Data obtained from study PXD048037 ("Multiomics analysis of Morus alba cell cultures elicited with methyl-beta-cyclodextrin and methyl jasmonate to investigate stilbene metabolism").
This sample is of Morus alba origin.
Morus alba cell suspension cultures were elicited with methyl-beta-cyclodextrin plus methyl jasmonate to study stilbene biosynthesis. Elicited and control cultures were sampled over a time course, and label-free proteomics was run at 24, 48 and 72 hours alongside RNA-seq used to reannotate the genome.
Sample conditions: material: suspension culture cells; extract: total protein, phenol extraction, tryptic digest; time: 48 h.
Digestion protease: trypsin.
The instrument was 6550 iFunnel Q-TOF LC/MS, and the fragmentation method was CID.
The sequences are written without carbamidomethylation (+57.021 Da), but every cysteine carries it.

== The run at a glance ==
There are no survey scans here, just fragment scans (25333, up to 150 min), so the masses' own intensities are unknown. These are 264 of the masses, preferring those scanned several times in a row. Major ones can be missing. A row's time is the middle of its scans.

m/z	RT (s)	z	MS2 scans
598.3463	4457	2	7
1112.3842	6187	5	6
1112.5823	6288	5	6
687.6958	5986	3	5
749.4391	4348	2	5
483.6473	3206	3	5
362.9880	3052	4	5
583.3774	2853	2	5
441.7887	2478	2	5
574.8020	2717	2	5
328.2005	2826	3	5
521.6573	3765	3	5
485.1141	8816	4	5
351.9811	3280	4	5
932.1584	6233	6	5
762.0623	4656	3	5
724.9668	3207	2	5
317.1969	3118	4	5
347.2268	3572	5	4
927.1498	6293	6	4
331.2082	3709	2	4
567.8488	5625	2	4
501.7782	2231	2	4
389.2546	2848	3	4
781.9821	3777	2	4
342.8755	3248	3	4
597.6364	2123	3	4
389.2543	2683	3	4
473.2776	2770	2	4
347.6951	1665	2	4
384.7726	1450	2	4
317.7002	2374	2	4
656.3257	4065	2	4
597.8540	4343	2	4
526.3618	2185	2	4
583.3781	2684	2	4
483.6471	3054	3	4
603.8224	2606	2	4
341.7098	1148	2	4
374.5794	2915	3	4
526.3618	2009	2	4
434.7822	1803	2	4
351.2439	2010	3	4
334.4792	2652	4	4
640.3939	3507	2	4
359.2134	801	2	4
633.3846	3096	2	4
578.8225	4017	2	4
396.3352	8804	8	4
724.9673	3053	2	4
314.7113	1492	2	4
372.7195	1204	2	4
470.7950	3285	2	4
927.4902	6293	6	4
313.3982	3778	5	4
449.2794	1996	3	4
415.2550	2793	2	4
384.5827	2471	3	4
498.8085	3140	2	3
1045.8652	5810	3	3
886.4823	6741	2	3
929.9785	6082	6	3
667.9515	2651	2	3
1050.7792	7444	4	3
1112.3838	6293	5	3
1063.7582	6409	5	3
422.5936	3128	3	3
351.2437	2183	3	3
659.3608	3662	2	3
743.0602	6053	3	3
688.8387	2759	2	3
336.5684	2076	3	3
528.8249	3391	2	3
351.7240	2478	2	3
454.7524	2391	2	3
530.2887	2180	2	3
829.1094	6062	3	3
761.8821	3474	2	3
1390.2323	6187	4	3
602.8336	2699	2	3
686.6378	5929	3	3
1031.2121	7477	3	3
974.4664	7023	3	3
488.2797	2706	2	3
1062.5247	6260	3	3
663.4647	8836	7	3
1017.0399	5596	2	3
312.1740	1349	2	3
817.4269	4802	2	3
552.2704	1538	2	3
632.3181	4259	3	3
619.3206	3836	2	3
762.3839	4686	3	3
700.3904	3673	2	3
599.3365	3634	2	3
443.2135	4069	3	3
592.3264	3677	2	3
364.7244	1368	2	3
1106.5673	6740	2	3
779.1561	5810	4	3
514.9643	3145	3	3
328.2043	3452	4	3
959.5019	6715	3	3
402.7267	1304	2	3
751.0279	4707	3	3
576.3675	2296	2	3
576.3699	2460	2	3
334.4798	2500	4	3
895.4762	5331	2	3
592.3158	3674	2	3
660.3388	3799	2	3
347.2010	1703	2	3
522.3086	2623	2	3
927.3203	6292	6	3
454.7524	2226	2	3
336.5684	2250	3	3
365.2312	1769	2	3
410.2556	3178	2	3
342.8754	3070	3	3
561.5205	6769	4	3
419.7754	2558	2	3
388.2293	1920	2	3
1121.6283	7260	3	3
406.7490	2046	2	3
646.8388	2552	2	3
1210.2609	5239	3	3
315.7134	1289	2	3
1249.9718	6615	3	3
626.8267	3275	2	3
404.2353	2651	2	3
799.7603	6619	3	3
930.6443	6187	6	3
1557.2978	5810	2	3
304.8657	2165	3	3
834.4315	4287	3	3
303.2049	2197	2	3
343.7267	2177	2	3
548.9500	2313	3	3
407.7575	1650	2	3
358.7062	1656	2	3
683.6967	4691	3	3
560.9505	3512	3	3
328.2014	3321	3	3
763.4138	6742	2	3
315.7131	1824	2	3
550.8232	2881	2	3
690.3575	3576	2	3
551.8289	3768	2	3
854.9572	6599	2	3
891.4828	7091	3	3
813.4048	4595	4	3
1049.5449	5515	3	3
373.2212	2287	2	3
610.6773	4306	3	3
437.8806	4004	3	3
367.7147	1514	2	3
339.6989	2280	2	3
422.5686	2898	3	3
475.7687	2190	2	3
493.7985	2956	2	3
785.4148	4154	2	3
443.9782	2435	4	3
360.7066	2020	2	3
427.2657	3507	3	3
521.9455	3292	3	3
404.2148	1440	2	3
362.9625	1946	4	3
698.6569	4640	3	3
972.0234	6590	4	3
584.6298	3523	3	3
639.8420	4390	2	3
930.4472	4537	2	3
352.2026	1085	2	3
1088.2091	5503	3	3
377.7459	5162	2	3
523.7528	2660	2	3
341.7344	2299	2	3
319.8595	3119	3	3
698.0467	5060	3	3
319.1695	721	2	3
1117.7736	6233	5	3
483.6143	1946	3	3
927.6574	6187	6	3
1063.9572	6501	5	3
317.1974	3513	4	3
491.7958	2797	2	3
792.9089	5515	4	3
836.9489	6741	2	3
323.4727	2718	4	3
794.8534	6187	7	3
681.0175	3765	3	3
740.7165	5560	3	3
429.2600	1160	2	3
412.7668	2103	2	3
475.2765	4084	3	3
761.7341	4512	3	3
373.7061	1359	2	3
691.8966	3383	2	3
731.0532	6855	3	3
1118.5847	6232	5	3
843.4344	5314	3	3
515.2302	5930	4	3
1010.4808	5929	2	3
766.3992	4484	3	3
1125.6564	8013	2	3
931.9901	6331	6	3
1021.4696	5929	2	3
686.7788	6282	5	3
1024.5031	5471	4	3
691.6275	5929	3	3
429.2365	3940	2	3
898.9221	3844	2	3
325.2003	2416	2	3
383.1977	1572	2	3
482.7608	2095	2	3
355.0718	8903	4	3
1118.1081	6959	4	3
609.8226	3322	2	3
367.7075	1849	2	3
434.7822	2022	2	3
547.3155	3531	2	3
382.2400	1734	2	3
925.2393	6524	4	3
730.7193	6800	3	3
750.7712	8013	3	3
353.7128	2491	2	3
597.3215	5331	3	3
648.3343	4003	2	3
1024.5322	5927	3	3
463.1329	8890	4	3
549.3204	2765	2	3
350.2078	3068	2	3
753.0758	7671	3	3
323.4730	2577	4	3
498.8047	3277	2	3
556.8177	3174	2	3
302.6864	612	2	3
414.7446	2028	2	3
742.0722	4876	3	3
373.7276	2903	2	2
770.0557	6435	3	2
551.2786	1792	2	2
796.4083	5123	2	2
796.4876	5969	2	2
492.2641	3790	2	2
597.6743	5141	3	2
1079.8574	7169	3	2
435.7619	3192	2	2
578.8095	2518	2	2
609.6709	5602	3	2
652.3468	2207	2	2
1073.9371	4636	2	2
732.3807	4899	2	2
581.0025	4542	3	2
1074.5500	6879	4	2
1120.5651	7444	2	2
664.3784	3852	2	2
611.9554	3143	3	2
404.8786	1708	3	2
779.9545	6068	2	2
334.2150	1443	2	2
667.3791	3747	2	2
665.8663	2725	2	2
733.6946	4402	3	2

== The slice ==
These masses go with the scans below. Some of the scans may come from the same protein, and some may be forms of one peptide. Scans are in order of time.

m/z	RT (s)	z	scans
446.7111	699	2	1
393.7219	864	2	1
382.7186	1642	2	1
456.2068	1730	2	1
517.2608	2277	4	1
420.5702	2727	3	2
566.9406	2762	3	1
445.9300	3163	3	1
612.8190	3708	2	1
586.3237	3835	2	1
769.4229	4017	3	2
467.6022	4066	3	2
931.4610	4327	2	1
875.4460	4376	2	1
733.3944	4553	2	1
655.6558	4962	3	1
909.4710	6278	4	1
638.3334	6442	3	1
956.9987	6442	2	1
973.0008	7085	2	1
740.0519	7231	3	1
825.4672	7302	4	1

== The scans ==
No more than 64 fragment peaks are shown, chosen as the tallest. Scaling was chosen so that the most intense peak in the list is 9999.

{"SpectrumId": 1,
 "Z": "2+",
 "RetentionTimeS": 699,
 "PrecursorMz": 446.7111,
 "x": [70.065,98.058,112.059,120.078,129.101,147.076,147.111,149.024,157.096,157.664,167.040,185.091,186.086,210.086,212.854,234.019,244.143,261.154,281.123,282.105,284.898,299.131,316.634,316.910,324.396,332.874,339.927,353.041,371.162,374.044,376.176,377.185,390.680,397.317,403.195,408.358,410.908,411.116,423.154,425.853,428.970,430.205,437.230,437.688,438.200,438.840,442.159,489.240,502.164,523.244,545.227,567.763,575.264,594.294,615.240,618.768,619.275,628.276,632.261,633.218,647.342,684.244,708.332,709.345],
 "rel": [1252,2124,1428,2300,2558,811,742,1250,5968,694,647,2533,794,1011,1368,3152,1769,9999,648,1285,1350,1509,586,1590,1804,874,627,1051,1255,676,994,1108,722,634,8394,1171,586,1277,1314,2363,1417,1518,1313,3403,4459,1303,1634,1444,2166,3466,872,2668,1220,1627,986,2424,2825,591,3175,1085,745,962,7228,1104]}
Match: SPNAFDNK 0.99
From: Peroxidase (L484_001961, W9SM58, Morus notabilis)
Assigned peaks: 70.065 (P immonium) | 120.078 (F immonium) | 129.101 (y1-H2O) | 147.111 (y1) | 157.096 (a2) | 185.091 (b2) | 186.086 (int(NA)) | 261.154 (y2) | 281.123 (b3-H2O) | 282.105 (b3-NH3) | 299.131 (b3) | 376.176 (y3) | 403.195 (y7++) | 430.205 (int(PNAF)) | 438.200 (parent-NH3++) | 523.244 (y4) | 545.227 (int(PNAFD)) | 594.294 (y5) | 615.240 (b6-NH3) | 632.261 (b6) | 708.332 (y6)

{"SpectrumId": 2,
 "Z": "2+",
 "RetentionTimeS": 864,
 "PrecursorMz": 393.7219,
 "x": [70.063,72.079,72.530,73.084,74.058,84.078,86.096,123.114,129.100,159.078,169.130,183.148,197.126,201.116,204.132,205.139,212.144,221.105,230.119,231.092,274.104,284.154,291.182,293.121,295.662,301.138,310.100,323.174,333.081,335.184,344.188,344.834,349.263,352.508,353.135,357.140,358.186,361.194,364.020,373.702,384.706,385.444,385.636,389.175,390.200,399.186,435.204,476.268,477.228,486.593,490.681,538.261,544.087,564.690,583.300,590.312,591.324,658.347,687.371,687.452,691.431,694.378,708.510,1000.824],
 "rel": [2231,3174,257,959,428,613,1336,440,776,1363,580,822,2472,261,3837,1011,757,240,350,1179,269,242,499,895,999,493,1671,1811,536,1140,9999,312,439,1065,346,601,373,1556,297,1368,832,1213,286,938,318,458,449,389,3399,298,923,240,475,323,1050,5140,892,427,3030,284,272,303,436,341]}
Match: VPISADGK 0.95
From: Late embryogenesis abundant protein LEA-2 subgroup domain-containing protein (L484_018829, W9SE39, Morus notabilis)
Assigned peaks: 70.063 (P immonium) | 72.079 (V immonium) | 86.096 (L/I immonium) | 129.100 (y1-H2O) | 169.130 (a2) | 197.126 (b2) | 204.132 (y2) | 274.104 (int(SAD)) | 295.662 (y6++) | 335.184 (y7-H2O++) | 344.188 (y7++) | 390.200 (y4) | 477.228 (y5) | 583.300 (b6) | 590.312 (y6) | 687.371 (y7)

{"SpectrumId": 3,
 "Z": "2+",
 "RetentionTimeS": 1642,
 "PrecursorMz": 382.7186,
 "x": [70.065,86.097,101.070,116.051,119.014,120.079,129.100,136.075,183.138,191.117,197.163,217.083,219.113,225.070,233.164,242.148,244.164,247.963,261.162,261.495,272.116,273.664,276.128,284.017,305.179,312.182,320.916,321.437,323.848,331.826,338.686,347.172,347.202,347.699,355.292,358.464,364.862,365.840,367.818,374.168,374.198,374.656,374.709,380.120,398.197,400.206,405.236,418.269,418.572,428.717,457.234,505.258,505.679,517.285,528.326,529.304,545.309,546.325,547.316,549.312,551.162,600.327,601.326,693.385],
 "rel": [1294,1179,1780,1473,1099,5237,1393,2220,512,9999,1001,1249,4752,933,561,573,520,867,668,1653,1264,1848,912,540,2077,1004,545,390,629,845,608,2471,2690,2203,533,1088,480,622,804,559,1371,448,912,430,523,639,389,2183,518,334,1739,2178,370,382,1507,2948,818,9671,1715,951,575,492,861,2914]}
Match: AFQIGTK 0.95
From: Germin-like protein (L484_022674, W9RKU9, Morus notabilis)
Assigned peaks: 86.097 (L/I immonium) | 101.070 (Q immonium) | 120.079 (F immonium) | 191.117 (a2) | 219.113 (b2) | 242.148 (int(QI)) | 273.664 (y5++) | 305.179 (y3) | 338.686 (y6-NH3++) | 347.172 (b3) | 347.202 (y6++) | 374.198 (parent-NH3++) | 418.269 (y4) | 517.285 (b5) | 529.304 (y5-NH3) | 546.325 (y5) | 693.385 (y6)

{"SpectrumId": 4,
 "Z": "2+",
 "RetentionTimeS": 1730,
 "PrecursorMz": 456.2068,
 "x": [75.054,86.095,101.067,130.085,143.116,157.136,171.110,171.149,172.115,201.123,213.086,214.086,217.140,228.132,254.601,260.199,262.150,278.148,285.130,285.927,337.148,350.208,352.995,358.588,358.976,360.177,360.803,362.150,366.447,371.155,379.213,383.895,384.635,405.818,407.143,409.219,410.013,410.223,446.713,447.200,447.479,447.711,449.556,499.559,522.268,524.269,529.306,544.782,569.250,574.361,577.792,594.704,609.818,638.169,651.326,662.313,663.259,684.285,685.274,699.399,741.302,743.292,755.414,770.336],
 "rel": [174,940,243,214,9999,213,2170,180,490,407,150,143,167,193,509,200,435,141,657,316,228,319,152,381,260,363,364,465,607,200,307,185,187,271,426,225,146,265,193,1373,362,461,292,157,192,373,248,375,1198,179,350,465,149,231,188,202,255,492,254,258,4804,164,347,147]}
Match: GIGDCFSR 0.98
From: ADP/ATP translocase (L484_015275, W9RQZ1, Morus notabilis)
Assigned peaks: 86.095 (L/I immonium) | 143.116 (a2) | 171.110 (b2) | 172.115 (b2 isotope) | 228.132 (b3) | 262.150 (y2) | 285.130 (y4++) | 362.150 (y6-H2O++) | 371.155 (y6++) | 409.219 (y3) | 447.200 (parent-H2O++) | 569.250 (y4) | 684.285 (y5) | 741.302 (y6)

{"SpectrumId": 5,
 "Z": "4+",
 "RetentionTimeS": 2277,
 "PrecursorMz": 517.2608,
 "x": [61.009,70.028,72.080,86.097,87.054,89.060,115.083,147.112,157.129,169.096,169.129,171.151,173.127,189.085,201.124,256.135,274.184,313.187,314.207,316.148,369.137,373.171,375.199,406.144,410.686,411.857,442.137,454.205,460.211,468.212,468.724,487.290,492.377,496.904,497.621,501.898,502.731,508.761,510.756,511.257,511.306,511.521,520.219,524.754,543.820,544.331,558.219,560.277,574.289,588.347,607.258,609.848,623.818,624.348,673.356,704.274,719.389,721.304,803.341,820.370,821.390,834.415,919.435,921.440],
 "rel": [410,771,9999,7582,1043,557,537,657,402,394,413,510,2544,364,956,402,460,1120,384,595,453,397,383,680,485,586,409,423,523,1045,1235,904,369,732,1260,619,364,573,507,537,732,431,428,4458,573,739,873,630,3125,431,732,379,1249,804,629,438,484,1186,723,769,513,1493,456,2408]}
Match: SMTHHNVGALVVVNSEEDK 0.90
From: CBS domain-containing protein CBSX3 (L484_022685, W9R5S5, Morus notabilis)
Assigned peaks: 72.080 (V immonium) | 86.097 (L/I immonium) | 87.054 (N immonium) | 147.112 (y1) | 313.187 (int(VVN)) | 373.171 (y3-H2O) | 410.686 (y7++) | 468.212 (b9++) | 520.219 (y4) | 524.754 (b10++) | 574.289 (b11++) | 607.258 (y5) | 623.818 (b12++) | 673.356 (b13++) | 704.274 (y6-NH3) | 721.304 (y6) | 803.341 (y7-NH3) | 820.370 (y7) | 919.435 (y8)
Probable second peptide in the scan: ISDMNSLVR/2 at m/z 517.77, with 201.124 (b2) | 316.148 (b3) | 588.347 (y5) | 719.389 (y6) | 834.415 (y7) | 921.440 (y8)

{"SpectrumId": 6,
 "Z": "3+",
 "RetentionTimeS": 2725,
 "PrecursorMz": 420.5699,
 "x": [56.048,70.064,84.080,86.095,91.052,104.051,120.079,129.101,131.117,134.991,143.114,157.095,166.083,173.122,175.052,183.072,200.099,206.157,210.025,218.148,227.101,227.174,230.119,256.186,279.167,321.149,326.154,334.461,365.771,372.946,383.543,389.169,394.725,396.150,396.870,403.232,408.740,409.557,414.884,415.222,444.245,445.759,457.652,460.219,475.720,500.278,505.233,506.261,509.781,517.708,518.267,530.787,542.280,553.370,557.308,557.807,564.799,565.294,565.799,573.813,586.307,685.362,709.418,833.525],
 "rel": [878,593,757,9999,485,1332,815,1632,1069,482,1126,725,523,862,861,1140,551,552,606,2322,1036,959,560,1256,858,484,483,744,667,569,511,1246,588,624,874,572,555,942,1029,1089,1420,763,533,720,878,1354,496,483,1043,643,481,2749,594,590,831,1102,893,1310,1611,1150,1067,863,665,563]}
Match: LQEGFKLPEAK 0.95
From: 11S seed storage protein (L484_010853, W9SME0, Morus notabilis)
Assigned peaks: 70.064 (P immonium) | 84.080 (K-NH3 immonium) | 86.095 (L/I immonium) | 120.079 (F immonium) | 129.101 (y1-H2O) | 218.148 (y2) | 279.167 (y5++) | 408.740 (b7++) | 444.245 (y4) | 509.781 (y9++) | 557.308 (b10++) | 557.807 (b10++ isotope) | 564.799 (y10-H2O++) | 565.294 (y10-NH3++) | 565.799 (y10-NH3++ isotope) | 573.813 (y10++) | 685.362 (b6-H2O)

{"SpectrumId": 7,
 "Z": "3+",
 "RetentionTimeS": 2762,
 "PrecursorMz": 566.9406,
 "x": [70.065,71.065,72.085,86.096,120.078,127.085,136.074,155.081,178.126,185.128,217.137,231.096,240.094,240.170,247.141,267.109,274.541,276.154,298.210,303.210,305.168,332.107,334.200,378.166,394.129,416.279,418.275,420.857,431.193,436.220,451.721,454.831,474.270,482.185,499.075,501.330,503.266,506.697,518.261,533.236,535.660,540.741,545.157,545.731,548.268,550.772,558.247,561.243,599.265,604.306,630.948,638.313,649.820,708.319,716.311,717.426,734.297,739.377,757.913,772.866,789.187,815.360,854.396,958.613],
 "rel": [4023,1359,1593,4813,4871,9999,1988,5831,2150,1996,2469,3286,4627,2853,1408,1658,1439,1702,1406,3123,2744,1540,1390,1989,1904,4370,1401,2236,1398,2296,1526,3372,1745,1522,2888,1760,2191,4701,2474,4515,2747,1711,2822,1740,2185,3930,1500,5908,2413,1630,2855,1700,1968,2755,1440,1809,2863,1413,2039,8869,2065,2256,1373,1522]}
Match: GPLGNCVFTGDYDRK 0.70
From: 3-dehydroquinate synthase, chloroplastic (L484_026650, W9SKI7, Morus notabilis), if the peptide is right
Assigned peaks: 70.065 (P immonium) | 86.096 (L/I immonium) | 120.078 (F immonium) | 127.085 (a2) | 136.074 (Y immonium) | 155.081 (b2) | 240.170 (a3) | 303.210 (y2) | 550.772 (y9++) | 599.265 (b6) | 716.311 (y12++) | 772.866 (y13++) | 854.396 (y7)

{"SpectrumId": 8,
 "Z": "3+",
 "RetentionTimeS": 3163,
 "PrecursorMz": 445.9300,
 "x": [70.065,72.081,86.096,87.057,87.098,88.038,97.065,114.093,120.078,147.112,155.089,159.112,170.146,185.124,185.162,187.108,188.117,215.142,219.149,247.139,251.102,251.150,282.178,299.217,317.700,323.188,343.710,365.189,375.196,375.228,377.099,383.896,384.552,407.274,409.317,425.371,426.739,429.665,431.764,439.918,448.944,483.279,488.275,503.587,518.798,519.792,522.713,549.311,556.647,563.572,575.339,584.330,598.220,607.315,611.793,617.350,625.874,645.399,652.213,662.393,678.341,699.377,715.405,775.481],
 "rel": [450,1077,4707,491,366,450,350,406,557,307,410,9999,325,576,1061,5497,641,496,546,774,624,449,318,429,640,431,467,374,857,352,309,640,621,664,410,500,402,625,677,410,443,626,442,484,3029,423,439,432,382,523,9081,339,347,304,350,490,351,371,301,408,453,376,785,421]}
Match: SVIALHNLINNK 0.99
From: Putative 26S proteasome non-ATPase regulatory subunit 7 (L484_026375, W9R630, Morus notabilis)
Assigned peaks: 72.081 (V immonium) | 86.096 (L/I immonium) | 147.112 (y1) | 159.112 (a2) | 187.108 (b2) | 251.150 (int(LH)) | 282.178 (b3-H2O) | 365.189 (int(LHN)) | 375.196 (y3) | 383.896 (y10+++) | 426.739 (y7++) | 439.918 (parent-H2O+++) | 483.279 (y8++) | 488.275 (y4) | 518.798 (y9++) | 575.339 (y10++) | 584.330 (y5-NH3) | 715.405 (y6)

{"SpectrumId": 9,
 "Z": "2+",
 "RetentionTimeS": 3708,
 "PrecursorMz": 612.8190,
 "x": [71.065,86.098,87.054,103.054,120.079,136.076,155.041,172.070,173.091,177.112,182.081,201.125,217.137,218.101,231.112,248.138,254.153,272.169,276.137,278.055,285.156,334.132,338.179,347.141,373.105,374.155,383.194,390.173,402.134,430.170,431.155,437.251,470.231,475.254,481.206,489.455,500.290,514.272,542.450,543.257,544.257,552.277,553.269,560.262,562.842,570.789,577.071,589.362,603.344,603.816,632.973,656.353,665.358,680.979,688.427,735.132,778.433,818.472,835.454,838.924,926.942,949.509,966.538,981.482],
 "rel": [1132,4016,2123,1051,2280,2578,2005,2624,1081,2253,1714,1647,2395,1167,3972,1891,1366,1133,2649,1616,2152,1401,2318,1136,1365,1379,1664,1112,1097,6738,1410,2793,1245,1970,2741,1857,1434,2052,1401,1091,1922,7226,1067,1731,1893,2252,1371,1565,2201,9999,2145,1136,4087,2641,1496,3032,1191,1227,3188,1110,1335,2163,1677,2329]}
Match: QFNGLIDVYR 0.90
From: ADP/ATP translocase (L484_015275, W9RQZ1, Morus notabilis)
Assigned peaks: 86.098 (L/I immonium) | 87.054 (N immonium) | 120.079 (F immonium) | 136.076 (Y immonium) | 172.070 (int(NG)) | 248.138 (a2) | 276.137 (b2) | 285.156 (int(NGL)) | 338.179 (y2) | 390.173 (b3) | 430.170 (b4-NH3) | 437.251 (y3) | 475.254 (y8++) | 543.257 (b5-NH3) | 552.277 (y4) | 603.816 (parent-H2O++) | 665.358 (y5) | 778.433 (y6) | 835.454 (y7) | 949.509 (y8)

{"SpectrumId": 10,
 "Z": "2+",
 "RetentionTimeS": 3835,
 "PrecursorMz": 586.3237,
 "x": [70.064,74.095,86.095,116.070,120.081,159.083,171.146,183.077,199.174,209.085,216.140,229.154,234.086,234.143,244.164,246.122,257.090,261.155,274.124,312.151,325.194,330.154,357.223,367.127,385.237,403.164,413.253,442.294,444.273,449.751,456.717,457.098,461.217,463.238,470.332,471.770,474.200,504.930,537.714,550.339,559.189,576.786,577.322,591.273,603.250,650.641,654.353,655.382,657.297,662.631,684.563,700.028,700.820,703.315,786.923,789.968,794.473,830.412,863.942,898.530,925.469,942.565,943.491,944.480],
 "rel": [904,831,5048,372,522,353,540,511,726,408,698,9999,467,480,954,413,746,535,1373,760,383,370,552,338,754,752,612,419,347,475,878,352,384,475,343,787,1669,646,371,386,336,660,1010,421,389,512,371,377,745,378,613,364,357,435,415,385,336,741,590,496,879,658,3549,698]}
Match: ICEAIDKIPL 0.98
From: MaUSP1-like protein (A0A9E8MGS8, Morus alba)
Assigned peaks: 70.064 (P immonium) | 86.095 (L/I immonium) | 229.154 (y2) | 274.124 (b2) | 403.164 (b3) | 463.238 (b8-H2O++) | 470.332 (y4) | 474.200 (b4) | 577.322 (parent-H2O++) | 830.412 (b7) | 898.530 (y8) | 925.469 (b8-H2O) | 943.491 (b8)

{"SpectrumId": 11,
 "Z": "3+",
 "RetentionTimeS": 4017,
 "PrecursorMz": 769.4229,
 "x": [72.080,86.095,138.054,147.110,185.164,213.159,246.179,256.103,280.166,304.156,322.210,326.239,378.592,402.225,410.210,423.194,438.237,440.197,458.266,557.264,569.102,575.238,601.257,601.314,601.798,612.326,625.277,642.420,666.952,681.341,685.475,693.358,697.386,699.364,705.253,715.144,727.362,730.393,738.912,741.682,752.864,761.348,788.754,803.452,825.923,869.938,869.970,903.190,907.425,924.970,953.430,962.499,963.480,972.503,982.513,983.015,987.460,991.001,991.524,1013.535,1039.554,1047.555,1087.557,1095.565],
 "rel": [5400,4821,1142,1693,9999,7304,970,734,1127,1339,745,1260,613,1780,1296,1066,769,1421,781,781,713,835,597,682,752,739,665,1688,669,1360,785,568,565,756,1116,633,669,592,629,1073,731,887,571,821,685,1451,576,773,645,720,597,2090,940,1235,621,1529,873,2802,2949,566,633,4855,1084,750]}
Match: VILGSVSNHVVNN[Deamidated]GLCPVTVVK 0.70
From: MaUSP1-like protein (A0A9E8MGS8, Morus alba), if the peptide is right
Assigned peaks: 72.080 (V immonium) | 86.095 (L/I immonium) | 147.110 (y1) | 185.164 (a2) | 213.159 (b2) | 246.179 (y2) | 326.239 (b3) | 458.266 (y8++) | 601.314 (y11++) | 642.420 (y6) | 825.923 (y15++) | 962.499 (y18++) | 972.503 (b19-H2O++) | 982.513 (y19-NH3++) | 991.001 (y19++) | 1047.555 (y20++) | 1087.557 (y10) | 1095.565 (y21-NH3++)

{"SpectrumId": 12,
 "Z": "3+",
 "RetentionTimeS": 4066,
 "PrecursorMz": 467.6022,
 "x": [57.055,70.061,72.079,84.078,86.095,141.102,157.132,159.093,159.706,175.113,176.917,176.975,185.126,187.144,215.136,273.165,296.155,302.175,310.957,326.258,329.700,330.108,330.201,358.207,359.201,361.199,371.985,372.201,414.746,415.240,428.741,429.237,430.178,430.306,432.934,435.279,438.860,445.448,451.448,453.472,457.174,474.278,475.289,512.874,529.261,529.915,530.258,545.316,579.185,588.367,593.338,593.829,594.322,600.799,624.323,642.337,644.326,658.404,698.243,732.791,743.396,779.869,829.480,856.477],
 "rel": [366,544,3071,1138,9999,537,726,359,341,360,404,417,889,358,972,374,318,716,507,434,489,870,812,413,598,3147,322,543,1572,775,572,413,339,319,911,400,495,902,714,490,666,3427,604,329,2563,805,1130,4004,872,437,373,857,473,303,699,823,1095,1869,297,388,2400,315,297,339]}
Match: unidentified

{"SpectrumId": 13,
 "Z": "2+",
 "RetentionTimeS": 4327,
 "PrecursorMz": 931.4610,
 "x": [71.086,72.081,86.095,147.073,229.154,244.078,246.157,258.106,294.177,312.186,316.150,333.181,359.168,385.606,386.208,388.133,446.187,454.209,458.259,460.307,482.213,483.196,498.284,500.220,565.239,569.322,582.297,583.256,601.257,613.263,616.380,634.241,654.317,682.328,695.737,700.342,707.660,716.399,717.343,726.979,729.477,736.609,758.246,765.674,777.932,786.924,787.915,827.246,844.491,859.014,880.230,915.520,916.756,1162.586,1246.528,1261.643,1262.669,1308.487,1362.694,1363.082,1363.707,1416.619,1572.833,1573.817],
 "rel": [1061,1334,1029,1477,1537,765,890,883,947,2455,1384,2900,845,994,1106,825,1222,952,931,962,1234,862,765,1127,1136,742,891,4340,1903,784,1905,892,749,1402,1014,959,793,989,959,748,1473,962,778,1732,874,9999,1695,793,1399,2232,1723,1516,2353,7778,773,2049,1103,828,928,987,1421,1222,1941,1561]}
Match: none found

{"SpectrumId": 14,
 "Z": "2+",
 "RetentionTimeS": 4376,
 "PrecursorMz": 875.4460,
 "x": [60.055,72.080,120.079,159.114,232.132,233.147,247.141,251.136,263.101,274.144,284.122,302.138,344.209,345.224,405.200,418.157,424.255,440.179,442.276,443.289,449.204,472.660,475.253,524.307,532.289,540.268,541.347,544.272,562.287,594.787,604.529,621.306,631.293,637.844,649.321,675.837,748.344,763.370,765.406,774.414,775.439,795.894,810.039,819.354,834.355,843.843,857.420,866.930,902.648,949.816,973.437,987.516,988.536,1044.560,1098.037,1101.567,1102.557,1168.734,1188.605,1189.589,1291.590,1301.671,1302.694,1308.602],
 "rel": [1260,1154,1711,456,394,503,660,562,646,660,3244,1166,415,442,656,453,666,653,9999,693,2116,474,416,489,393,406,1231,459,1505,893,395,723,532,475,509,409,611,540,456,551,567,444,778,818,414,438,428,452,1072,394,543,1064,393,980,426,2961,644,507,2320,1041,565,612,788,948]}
Match: DSVFLSGGPDYAVPLGR 0.99
From: Peroxidase (L484_001961, W9SM58, Morus notabilis)
Assigned peaks: 72.080 (V immonium) | 120.079 (F immonium) | 274.144 (a3) | 284.122 (b3-H2O) | 302.138 (b3) | 345.224 (y3) | 442.276 (y4) | 449.204 (b4) | 541.347 (y5) | 544.272 (b5-H2O) | 562.287 (b5) | 649.321 (b6) | 763.370 (b8) | 765.406 (y15-H2O++) | 774.414 (y15++) | 775.439 (y7) | 866.930 (parent-NH3++) | 987.516 (y9) | 1044.560 (y10) | 1101.567 (y11) | 1188.605 (y12) | 1301.671 (y13) | 1308.602 (b13)

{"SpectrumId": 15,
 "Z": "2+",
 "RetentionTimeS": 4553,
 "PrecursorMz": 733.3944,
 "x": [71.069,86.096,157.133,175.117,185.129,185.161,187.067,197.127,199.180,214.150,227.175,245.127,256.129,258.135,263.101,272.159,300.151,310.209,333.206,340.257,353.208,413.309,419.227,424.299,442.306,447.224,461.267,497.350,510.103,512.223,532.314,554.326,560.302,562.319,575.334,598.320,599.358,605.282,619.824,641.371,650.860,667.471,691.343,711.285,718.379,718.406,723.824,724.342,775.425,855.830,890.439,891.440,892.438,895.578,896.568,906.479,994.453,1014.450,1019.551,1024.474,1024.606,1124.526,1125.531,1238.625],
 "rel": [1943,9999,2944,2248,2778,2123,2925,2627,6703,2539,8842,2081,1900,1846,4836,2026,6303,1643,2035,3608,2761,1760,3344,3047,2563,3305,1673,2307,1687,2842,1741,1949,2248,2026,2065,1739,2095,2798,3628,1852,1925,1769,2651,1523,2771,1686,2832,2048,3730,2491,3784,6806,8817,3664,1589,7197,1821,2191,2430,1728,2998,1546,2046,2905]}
Match: AIDFLMGGVSAAVSK 0.99
From: ADP/ATP translocase (L484_015275, W9RQZ1, Morus notabilis)
Assigned peaks: 86.096 (L/I immonium) | 157.133 (a2) | 185.129 (b2) | 272.159 (a3) | 300.151 (b3) | 419.227 (a4) | 447.224 (b4) | 532.314 (a5) | 560.302 (b5) | 562.319 (y6) | 691.343 (b6) | 718.406 (y8) | 775.425 (y9) | 906.479 (y10) | 1019.551 (y11)

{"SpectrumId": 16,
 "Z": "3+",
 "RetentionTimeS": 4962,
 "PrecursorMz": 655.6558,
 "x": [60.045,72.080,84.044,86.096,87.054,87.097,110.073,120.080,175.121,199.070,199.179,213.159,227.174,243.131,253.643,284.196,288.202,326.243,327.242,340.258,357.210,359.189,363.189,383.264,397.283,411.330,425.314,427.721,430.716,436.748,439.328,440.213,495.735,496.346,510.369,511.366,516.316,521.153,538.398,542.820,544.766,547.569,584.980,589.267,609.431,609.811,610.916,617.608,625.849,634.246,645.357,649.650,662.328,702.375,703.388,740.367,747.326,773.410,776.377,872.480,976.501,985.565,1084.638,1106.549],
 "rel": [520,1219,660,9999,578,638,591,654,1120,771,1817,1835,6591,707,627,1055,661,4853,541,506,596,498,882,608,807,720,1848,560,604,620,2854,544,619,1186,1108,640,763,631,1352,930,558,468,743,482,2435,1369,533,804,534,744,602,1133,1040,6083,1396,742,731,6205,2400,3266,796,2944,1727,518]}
Match: SCDASLLLESLNGIESEK 0.90
From: Peroxidase (L484_024421, W9SLL6, Morus notabilis)
Assigned peaks: 60.045 (a1) | 84.044 (E-H2O immonium) | 86.096 (L/I immonium) | 87.054 (N immonium) | 340.258 (int(LLL)) | 363.189 (y3) | 544.766 (y10-NH3++) | 609.811 (y11++) | 634.246 (b6) | 649.650 (parent-H2O+++) | 662.328 (y6) | 747.326 (b7) | 776.377 (y7) | 976.501 (y9)
Probable second peptide in the scan: ILVLVAGEDILR/2 at m/z 655.91, with 227.174 (b2) | 288.202 (y2) | 326.243 (b3) | 439.328 (b4) | 609.431 (b6) | 645.357 (y5) | 702.375 (y6) | 773.410 (y7) | 872.480 (y8) | 985.565 (y9) | 1084.638 (y10)

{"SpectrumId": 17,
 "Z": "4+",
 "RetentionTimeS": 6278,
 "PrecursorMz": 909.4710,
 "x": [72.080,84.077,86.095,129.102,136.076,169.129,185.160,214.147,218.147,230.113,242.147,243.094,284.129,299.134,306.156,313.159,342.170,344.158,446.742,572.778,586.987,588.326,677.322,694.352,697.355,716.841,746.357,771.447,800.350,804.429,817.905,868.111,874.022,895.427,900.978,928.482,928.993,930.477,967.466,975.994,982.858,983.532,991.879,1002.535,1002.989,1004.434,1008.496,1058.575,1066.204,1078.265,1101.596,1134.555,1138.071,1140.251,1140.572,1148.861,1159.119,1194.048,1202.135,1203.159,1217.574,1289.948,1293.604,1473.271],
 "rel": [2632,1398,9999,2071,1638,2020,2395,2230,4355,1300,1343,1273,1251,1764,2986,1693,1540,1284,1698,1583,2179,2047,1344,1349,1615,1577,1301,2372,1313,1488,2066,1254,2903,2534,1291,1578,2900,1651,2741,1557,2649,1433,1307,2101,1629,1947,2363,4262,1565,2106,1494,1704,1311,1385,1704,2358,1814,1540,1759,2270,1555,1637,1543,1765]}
Match: WFAGNLASGGAAGASSLLFVYSLDYARTRLANDAK via the M+1 peak 0.55
From: ADP/ATP translocase (L484_015275, W9RQZ1, Morus notabilis), if the peptide is right
Assigned peaks: 72.080 (V immonium) | 86.095 (L/I immonium) | 129.102 (y1-H2O) | 136.076 (Y immonium) | 218.147 (y2) | 306.156 (a2) | 697.355 (y12++) | 868.111 (y24+++) | 928.482 (y16++) | 1058.575 (y18++) | 1202.135 (y21++) | 1473.271 (y29++)

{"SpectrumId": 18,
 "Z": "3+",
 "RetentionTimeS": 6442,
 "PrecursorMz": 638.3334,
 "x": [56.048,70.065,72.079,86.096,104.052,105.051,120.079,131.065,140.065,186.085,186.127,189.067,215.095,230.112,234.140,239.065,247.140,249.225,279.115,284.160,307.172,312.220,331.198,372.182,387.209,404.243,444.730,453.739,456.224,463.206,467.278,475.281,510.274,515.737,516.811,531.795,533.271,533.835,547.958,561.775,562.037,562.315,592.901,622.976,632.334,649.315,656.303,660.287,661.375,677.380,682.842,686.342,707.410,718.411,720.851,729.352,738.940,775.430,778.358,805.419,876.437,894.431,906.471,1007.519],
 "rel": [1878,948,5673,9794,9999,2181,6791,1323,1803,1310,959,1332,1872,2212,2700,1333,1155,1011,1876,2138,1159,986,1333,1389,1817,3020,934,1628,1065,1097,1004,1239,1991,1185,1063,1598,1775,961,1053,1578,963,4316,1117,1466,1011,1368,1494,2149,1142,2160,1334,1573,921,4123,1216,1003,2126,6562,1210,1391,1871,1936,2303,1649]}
Match: GATGFVVDFLMGGVSAAVSK 0.99
From: a variant or close relative of ADP/ATP translocase (L484_015275, W9RQZ1, Morus notabilis)
Assigned peaks: 72.079 (V immonium) | 86.096 (L/I immonium) | 104.052 (M immonium) | 120.079 (F immonium) | 189.067 (int(MG)) | 230.112 (b3) | 234.140 (y2) | 247.140 (int(FV)) | 331.198 (y7++) | 404.243 (y4) | 444.730 (y10-H2O++) | 453.739 (y10++) | 475.281 (y5) | 510.274 (y11++) | 533.271 (b6) | 562.315 (y6) | 632.334 (b7) | 661.375 (y7) | 718.411 (y8) | 729.352 (b8-H2O) | 775.430 (y9) | 805.419 (y16-NH3++) | 876.437 (b9-H2O) | 894.431 (b9) | 906.471 (y10) | 1007.519 (b10)

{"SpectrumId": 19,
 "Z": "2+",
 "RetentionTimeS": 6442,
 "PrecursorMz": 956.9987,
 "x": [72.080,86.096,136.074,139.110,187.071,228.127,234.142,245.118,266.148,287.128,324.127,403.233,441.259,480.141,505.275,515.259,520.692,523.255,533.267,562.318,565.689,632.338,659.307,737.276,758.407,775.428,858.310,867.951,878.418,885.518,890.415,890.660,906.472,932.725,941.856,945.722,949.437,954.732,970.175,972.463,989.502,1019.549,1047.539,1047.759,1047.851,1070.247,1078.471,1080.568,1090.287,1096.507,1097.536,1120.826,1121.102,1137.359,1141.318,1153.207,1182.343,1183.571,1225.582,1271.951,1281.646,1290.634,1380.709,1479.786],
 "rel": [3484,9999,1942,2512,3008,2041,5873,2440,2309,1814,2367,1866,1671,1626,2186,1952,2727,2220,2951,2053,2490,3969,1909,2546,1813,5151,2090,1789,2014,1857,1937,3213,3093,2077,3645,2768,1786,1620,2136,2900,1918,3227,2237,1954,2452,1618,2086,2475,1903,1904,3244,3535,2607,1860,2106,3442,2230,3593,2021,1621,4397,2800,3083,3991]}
Same neutral mass as scan 18, in a different charge state and at about the same time. The peaks in common include that scan's b6, b7, y2, y6, y9 and y10.
Match: GATGFVVDFLMGGVSAAVSK 0.90
From: a variant or close relative of ADP/ATP translocase (L484_015275, W9RQZ1, Morus notabilis)
Assigned peaks: 72.080 (V immonium) | 86.096 (L/I immonium) | 234.142 (y2) | 403.233 (int(GFVV)) | 505.275 (a6) | 515.259 (b6-H2O) | 533.267 (b6) | 562.318 (y6) | 632.338 (b7) | 758.407 (y9-NH3) | 775.428 (y9) | 906.472 (y10) | 989.502 (b10-H2O) | 1019.549 (y11) | 1281.646 (y13) | 1380.709 (y14) | 1479.786 (y15)

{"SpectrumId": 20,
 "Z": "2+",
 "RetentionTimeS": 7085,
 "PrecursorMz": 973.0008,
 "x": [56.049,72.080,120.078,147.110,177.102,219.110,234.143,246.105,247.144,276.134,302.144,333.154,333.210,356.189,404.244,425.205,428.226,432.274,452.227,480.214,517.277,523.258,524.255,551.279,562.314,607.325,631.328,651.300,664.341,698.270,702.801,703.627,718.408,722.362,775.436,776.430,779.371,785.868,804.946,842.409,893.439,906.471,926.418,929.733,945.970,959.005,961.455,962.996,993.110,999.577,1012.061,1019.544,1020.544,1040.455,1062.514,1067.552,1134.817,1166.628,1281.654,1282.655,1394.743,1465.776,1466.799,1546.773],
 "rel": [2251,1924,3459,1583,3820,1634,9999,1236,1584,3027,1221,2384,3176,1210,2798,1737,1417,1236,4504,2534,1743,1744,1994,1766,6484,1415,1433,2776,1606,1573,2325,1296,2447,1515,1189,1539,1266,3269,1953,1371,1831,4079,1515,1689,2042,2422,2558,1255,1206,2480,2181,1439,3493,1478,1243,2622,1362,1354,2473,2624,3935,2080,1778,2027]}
Relative to scan 15, the neutral mass is about 479.21 Da heavier. Recurring here: that scan's y6, y8, y9, y10 and y11. Moved by the same mass: that scan's b2 to 664.341 (b7 here), b3 to 779.371 (b8 here).
Match: GFAGFAIDFLMGGVSAAVSK 0.99
From: ADP/ATP translocase (L484_015275, W9RQZ1, Morus notabilis)
Assigned peaks: 72.080 (V immonium) | 120.078 (F immonium) | 147.110 (y1) | 177.102 (a2) | 219.110 (int(FA)) | 234.143 (y2) | 276.134 (b3) | 333.154 (b4) | 333.210 (y3) | 404.244 (y4) | 562.314 (y6) | 664.341 (b7) | 718.408 (y8) | 775.436 (y9) | 779.371 (b8) | 906.471 (y10) | 1019.544 (y11) | 1166.628 (y12) | 1281.654 (y13) | 1282.655 (y13 isotope) | 1394.743 (y14) | 1465.776 (y15)

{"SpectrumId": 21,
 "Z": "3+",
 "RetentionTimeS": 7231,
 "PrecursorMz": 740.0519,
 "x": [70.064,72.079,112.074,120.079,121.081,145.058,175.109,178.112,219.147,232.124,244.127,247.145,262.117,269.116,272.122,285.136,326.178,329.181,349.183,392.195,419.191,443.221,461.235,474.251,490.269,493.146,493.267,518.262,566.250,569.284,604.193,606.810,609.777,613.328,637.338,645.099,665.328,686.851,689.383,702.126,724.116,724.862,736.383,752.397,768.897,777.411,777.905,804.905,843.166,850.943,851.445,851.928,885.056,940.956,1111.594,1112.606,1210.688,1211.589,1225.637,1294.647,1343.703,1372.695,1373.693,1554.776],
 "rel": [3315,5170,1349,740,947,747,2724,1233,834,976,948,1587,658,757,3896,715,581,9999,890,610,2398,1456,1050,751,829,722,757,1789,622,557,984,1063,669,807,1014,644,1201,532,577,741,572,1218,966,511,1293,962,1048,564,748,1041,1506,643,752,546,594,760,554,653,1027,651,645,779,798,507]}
Match: not identified

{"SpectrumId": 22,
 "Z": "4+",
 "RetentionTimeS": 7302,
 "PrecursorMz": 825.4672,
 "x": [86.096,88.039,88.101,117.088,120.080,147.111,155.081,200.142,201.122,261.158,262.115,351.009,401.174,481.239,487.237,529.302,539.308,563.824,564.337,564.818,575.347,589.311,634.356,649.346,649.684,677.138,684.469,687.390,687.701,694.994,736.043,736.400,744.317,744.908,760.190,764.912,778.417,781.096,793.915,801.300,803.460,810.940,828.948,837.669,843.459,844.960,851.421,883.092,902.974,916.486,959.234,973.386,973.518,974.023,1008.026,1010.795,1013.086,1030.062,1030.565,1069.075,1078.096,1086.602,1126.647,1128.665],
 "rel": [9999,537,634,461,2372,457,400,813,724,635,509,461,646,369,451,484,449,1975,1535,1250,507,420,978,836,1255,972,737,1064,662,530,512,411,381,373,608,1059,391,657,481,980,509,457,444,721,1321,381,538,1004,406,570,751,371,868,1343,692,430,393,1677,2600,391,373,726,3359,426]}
Match: LPLNHEILYHLQNVFNLLPNLNISELVK via the M+1 peak 0.75
From: Putative 26S proteasome non-ATPase regulatory subunit 7 (L484_026375, W9R630, Morus notabilis), if the peptide is right
Assigned peaks: 86.096 (L/I immonium) | 120.080 (F immonium) | 147.111 (y1) | 201.122 (int(IS)) | 563.824 (y10++) | 575.347 (y5) | 649.346 (b16+++) | 649.684 (b16+++ isotope) | 736.400 (b12++) | 916.486 (b15++) | 973.518 (b16++) | 974.023 (b16++ isotope) | 1030.062 (b17++) | 1030.565 (b17++ isotope) | 1078.096 (b18-NH3++) | 1086.602 (b18++) | 1126.647 (y10)

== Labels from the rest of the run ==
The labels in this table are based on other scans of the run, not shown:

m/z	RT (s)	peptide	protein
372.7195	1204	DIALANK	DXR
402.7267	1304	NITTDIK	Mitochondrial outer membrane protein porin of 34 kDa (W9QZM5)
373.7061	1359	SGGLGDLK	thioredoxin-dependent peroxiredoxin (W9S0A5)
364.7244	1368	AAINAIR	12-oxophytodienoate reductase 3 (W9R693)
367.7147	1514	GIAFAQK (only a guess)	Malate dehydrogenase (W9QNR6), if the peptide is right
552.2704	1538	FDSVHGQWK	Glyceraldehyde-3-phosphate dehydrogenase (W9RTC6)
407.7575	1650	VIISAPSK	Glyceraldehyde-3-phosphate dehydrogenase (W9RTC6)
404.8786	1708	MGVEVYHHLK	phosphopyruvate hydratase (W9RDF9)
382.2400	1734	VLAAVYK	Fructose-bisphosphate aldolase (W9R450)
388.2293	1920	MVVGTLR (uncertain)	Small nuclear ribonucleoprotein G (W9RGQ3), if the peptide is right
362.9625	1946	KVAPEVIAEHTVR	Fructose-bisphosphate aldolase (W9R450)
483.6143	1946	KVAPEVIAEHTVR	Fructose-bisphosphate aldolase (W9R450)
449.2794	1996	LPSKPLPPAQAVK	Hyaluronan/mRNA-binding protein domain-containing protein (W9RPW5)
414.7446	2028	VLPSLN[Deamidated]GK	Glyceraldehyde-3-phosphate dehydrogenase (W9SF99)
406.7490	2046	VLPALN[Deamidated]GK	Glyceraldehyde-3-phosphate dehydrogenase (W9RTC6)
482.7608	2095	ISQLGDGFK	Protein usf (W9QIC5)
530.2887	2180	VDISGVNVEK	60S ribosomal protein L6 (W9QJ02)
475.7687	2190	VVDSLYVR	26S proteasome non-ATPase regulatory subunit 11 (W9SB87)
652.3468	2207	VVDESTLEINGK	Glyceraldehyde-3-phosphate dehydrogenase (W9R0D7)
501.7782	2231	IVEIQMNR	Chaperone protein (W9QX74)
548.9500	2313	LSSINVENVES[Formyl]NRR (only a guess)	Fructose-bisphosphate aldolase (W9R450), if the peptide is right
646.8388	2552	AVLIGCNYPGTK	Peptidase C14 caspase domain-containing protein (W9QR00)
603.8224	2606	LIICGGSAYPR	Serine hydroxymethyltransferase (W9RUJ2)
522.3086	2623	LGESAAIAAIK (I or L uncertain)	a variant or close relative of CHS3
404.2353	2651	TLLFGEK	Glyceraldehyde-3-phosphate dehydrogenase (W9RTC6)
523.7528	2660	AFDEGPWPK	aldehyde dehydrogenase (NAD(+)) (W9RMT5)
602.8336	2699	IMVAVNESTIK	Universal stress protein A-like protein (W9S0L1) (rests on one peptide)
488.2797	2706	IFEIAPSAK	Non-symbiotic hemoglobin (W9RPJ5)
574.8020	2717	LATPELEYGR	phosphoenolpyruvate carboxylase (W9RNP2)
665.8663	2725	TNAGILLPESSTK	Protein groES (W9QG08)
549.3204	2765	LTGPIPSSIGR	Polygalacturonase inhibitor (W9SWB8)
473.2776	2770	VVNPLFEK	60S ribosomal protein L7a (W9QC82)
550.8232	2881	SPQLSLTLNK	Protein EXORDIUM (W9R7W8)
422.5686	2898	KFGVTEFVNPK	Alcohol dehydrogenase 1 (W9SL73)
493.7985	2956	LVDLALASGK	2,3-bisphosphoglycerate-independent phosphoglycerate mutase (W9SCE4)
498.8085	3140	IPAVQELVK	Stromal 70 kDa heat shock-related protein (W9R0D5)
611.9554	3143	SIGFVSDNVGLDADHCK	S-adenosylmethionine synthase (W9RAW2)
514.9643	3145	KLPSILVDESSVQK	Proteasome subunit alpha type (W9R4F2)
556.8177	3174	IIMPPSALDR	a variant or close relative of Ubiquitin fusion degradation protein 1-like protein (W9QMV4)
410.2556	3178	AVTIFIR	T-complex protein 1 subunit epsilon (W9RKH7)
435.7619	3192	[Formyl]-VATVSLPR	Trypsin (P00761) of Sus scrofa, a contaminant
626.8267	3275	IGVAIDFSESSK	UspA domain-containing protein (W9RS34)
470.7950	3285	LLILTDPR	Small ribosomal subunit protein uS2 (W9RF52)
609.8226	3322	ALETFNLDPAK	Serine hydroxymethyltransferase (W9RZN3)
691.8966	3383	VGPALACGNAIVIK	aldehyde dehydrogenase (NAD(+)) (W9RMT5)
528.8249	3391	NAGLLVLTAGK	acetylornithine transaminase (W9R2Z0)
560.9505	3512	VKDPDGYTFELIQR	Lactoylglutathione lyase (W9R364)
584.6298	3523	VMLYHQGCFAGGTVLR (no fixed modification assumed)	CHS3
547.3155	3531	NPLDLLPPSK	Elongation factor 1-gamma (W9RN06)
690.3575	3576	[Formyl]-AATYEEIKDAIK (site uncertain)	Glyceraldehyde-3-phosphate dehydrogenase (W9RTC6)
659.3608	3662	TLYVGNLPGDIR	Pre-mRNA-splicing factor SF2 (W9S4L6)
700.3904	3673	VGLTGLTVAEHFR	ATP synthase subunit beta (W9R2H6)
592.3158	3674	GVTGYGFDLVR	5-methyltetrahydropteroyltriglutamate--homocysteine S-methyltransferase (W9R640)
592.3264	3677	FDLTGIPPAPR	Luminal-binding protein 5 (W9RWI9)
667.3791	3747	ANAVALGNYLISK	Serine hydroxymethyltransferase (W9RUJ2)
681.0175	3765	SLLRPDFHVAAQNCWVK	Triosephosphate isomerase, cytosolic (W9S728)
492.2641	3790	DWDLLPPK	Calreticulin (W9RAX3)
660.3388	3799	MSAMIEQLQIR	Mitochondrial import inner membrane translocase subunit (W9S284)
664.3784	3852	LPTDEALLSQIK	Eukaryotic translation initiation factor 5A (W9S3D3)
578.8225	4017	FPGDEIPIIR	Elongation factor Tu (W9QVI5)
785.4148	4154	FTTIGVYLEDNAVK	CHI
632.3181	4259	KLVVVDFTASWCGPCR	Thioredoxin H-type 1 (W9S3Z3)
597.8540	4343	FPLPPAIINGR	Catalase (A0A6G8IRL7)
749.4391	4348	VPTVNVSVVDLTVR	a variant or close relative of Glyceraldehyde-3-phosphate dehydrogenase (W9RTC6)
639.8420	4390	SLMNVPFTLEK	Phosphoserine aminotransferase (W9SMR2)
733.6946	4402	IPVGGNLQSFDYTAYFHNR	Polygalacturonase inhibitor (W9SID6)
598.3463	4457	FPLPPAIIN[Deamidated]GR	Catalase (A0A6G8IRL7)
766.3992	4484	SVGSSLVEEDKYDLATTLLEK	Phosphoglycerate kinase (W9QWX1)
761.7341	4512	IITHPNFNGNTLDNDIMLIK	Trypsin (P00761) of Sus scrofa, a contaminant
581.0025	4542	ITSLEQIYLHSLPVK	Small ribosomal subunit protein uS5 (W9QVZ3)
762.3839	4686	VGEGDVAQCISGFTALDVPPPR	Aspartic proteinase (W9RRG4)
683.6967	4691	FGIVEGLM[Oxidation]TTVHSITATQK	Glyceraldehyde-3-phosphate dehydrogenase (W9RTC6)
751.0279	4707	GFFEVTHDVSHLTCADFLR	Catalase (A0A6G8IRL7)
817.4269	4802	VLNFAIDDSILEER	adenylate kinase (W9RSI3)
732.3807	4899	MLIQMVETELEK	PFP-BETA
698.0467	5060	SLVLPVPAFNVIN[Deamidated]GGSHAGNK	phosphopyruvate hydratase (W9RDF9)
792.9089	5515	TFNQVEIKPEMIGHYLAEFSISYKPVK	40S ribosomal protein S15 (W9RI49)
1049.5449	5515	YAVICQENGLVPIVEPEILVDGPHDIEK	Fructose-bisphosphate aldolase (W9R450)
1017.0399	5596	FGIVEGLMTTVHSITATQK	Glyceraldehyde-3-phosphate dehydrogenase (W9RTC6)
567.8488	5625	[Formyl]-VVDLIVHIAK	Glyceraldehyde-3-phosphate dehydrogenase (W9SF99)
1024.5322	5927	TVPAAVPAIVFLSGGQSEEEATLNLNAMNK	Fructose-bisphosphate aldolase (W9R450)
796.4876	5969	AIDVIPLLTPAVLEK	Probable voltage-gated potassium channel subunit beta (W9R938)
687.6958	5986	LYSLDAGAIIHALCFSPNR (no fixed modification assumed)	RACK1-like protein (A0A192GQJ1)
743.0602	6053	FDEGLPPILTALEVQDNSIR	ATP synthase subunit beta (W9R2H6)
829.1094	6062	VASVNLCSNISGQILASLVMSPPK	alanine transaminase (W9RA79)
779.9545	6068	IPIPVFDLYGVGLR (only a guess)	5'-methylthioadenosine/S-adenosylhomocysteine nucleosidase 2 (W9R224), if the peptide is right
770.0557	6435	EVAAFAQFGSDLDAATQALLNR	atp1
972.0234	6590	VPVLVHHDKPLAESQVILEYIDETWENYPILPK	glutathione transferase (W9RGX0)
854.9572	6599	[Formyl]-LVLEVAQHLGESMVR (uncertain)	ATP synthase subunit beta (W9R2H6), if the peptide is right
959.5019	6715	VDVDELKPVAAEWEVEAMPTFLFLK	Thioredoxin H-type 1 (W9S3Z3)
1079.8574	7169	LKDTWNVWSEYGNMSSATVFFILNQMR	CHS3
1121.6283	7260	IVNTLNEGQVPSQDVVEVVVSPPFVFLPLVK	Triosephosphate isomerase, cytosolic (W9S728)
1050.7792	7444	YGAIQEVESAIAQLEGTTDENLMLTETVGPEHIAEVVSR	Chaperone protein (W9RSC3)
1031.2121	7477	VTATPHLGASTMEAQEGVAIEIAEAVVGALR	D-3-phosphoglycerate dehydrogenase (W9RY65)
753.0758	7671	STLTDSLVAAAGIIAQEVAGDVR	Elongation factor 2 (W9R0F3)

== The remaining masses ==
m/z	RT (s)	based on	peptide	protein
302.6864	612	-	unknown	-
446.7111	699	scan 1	SPNAFDNK	Peroxidase (W9SM58)
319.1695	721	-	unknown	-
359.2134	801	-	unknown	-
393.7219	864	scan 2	VPISADGK	Late embryogenesis abundant protein LEA-2 subgroup domain-containing protein (W9SE39)
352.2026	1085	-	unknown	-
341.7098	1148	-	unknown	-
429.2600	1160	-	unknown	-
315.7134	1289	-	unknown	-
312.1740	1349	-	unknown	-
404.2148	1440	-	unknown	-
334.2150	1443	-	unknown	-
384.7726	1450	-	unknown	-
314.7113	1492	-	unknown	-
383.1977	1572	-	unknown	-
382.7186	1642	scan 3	AFQIGTK	Germin-like protein (W9RKU9)
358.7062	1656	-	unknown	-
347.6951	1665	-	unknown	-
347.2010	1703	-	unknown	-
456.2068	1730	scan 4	GIGDCFSR	ADP/ATP translocase (W9RQZ1)
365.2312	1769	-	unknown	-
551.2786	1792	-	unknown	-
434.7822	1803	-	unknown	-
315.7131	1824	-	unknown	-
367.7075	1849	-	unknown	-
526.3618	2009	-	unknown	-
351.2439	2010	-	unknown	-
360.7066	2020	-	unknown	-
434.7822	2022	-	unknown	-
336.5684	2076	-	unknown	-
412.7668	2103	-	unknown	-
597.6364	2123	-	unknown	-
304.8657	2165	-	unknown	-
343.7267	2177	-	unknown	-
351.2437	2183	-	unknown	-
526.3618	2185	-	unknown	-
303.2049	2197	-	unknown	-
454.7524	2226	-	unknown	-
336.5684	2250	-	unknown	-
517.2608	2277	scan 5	SMTHHNVGALVVVNSEEDK	CBS domain-containing protein CBSX3 (W9R5S5)
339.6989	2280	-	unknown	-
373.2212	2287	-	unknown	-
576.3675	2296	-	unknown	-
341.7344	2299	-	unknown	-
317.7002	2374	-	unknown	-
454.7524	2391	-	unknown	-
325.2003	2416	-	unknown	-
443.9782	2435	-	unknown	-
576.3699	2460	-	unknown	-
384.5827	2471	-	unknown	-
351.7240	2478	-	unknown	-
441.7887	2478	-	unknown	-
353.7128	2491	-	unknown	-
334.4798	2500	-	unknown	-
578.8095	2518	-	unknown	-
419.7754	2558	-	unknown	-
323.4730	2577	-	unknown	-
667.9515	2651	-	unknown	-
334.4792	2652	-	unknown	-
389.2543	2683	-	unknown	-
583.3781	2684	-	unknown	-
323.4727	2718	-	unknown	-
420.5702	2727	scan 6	LQEGFKLPEAK	11S seed storage protein (W9SME0)
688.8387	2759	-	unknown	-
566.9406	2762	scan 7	GPLGNCVFTGDYDRK (uncertain)	3-dehydroquinate synthase, chloroplastic (W9SKI7), if the peptide is right
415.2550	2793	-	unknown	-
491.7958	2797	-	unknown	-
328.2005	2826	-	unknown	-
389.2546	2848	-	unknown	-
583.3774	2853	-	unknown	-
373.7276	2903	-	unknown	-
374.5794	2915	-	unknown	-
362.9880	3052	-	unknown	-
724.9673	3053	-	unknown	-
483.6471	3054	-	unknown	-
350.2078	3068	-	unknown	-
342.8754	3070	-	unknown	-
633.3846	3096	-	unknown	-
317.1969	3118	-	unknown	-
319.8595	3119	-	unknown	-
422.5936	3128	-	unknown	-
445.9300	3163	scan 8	SVIALHNLINNK	Putative 26S proteasome non-ATPase regulatory subunit 7 (W9R630)
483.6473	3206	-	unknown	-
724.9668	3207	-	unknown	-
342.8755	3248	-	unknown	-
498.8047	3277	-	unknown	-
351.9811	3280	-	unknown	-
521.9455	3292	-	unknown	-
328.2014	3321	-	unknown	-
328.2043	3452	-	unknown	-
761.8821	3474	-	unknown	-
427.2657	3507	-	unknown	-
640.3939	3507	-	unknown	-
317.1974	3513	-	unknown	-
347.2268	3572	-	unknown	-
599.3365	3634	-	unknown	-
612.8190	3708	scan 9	QFNGLIDVYR	ADP/ATP translocase (W9RQZ1)
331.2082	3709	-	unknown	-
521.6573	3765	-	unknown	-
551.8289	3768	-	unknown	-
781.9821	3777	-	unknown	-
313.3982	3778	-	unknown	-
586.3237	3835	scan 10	ICEAIDKIPL	MaUSP1-like protein (A0A9E8MGS8)
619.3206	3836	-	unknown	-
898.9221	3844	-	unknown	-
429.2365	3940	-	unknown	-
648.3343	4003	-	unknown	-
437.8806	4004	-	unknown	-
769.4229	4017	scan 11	VILGSVSNHVVNN[Deamidated]GLCPVTVVK (uncertain)	MaUSP1-like protein (A0A9E8MGS8), if the peptide is right
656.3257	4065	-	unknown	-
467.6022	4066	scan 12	unknown	-
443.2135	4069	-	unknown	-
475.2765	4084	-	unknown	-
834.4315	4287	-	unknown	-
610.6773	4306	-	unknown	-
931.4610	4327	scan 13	unknown	-
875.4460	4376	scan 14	DSVFLSGGPDYAVPLGR	Peroxidase (W9SM58)
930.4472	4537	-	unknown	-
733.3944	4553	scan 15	AIDFLMGGVSAAVSK	ADP/ATP translocase (W9RQZ1)
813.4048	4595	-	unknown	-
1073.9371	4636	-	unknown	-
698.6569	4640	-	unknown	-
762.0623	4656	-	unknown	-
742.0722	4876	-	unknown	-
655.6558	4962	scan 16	SCDASLLLESLNGIESEK	Peroxidase (W9SLL6)
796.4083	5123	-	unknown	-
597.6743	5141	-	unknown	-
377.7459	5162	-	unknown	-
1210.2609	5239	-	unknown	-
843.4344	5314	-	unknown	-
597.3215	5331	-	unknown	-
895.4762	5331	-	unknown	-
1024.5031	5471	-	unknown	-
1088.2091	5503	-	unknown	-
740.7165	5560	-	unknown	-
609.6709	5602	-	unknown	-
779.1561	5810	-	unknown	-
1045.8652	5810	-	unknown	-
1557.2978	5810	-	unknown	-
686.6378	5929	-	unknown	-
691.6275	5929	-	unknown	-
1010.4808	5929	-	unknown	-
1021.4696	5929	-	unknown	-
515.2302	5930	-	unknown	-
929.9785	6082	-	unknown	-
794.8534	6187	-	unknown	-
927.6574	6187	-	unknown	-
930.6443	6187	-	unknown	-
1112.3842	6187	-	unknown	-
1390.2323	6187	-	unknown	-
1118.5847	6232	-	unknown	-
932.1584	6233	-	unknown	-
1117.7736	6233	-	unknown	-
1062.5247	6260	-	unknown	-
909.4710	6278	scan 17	WFAGNLASGGAAGASSLLFVYSLDYARTRLANDAK via the M+1 peak (uncertain)	ADP/ATP translocase (W9RQZ1), if the peptide is right
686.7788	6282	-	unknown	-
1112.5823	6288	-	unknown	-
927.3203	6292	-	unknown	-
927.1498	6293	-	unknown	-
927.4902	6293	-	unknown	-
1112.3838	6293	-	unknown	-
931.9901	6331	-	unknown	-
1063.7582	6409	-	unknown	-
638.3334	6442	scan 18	GATGFVVDFLMGGVSAAVSK	a variant or close relative of ADP/ATP translocase (W9RQZ1)
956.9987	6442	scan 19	GATGFVVDFLMGGVSAAVSK	a variant or close relative of ADP/ATP translocase (W9RQZ1)
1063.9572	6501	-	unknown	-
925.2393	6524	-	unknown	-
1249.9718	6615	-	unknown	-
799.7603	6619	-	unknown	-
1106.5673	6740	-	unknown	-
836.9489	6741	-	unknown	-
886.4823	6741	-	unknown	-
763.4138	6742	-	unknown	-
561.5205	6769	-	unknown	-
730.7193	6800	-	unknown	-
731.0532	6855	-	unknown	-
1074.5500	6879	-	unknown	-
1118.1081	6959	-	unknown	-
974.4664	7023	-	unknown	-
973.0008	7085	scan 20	GFAGFAIDFLMGGVSAAVSK	ADP/ATP translocase (W9RQZ1)
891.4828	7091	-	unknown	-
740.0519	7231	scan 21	unknown	-
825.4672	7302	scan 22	LPLNHEILYHLQNVFNLLPNLNISELVK via the M+1 peak (uncertain)	Putative 26S proteasome non-ATPase regulatory subunit 7 (W9R630), if the peptide is right
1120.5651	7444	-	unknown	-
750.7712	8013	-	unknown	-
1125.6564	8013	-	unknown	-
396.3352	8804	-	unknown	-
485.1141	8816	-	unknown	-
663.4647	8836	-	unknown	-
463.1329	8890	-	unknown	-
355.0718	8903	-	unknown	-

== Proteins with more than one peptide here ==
- Scans 1 and 14: 2 peptides of Peroxidase (L484_001961, W9SM58, Morus notabilis). These scans cover residues 142-158 and 254-261 of its 350 residues.
- Scans 4, 9, 15, 18, 19 and 20: 5 peptides of ADP/ATP translocase (L484_015275, W9RQZ1, Morus notabilis) or of its close relatives. Scan 17 may belong here too.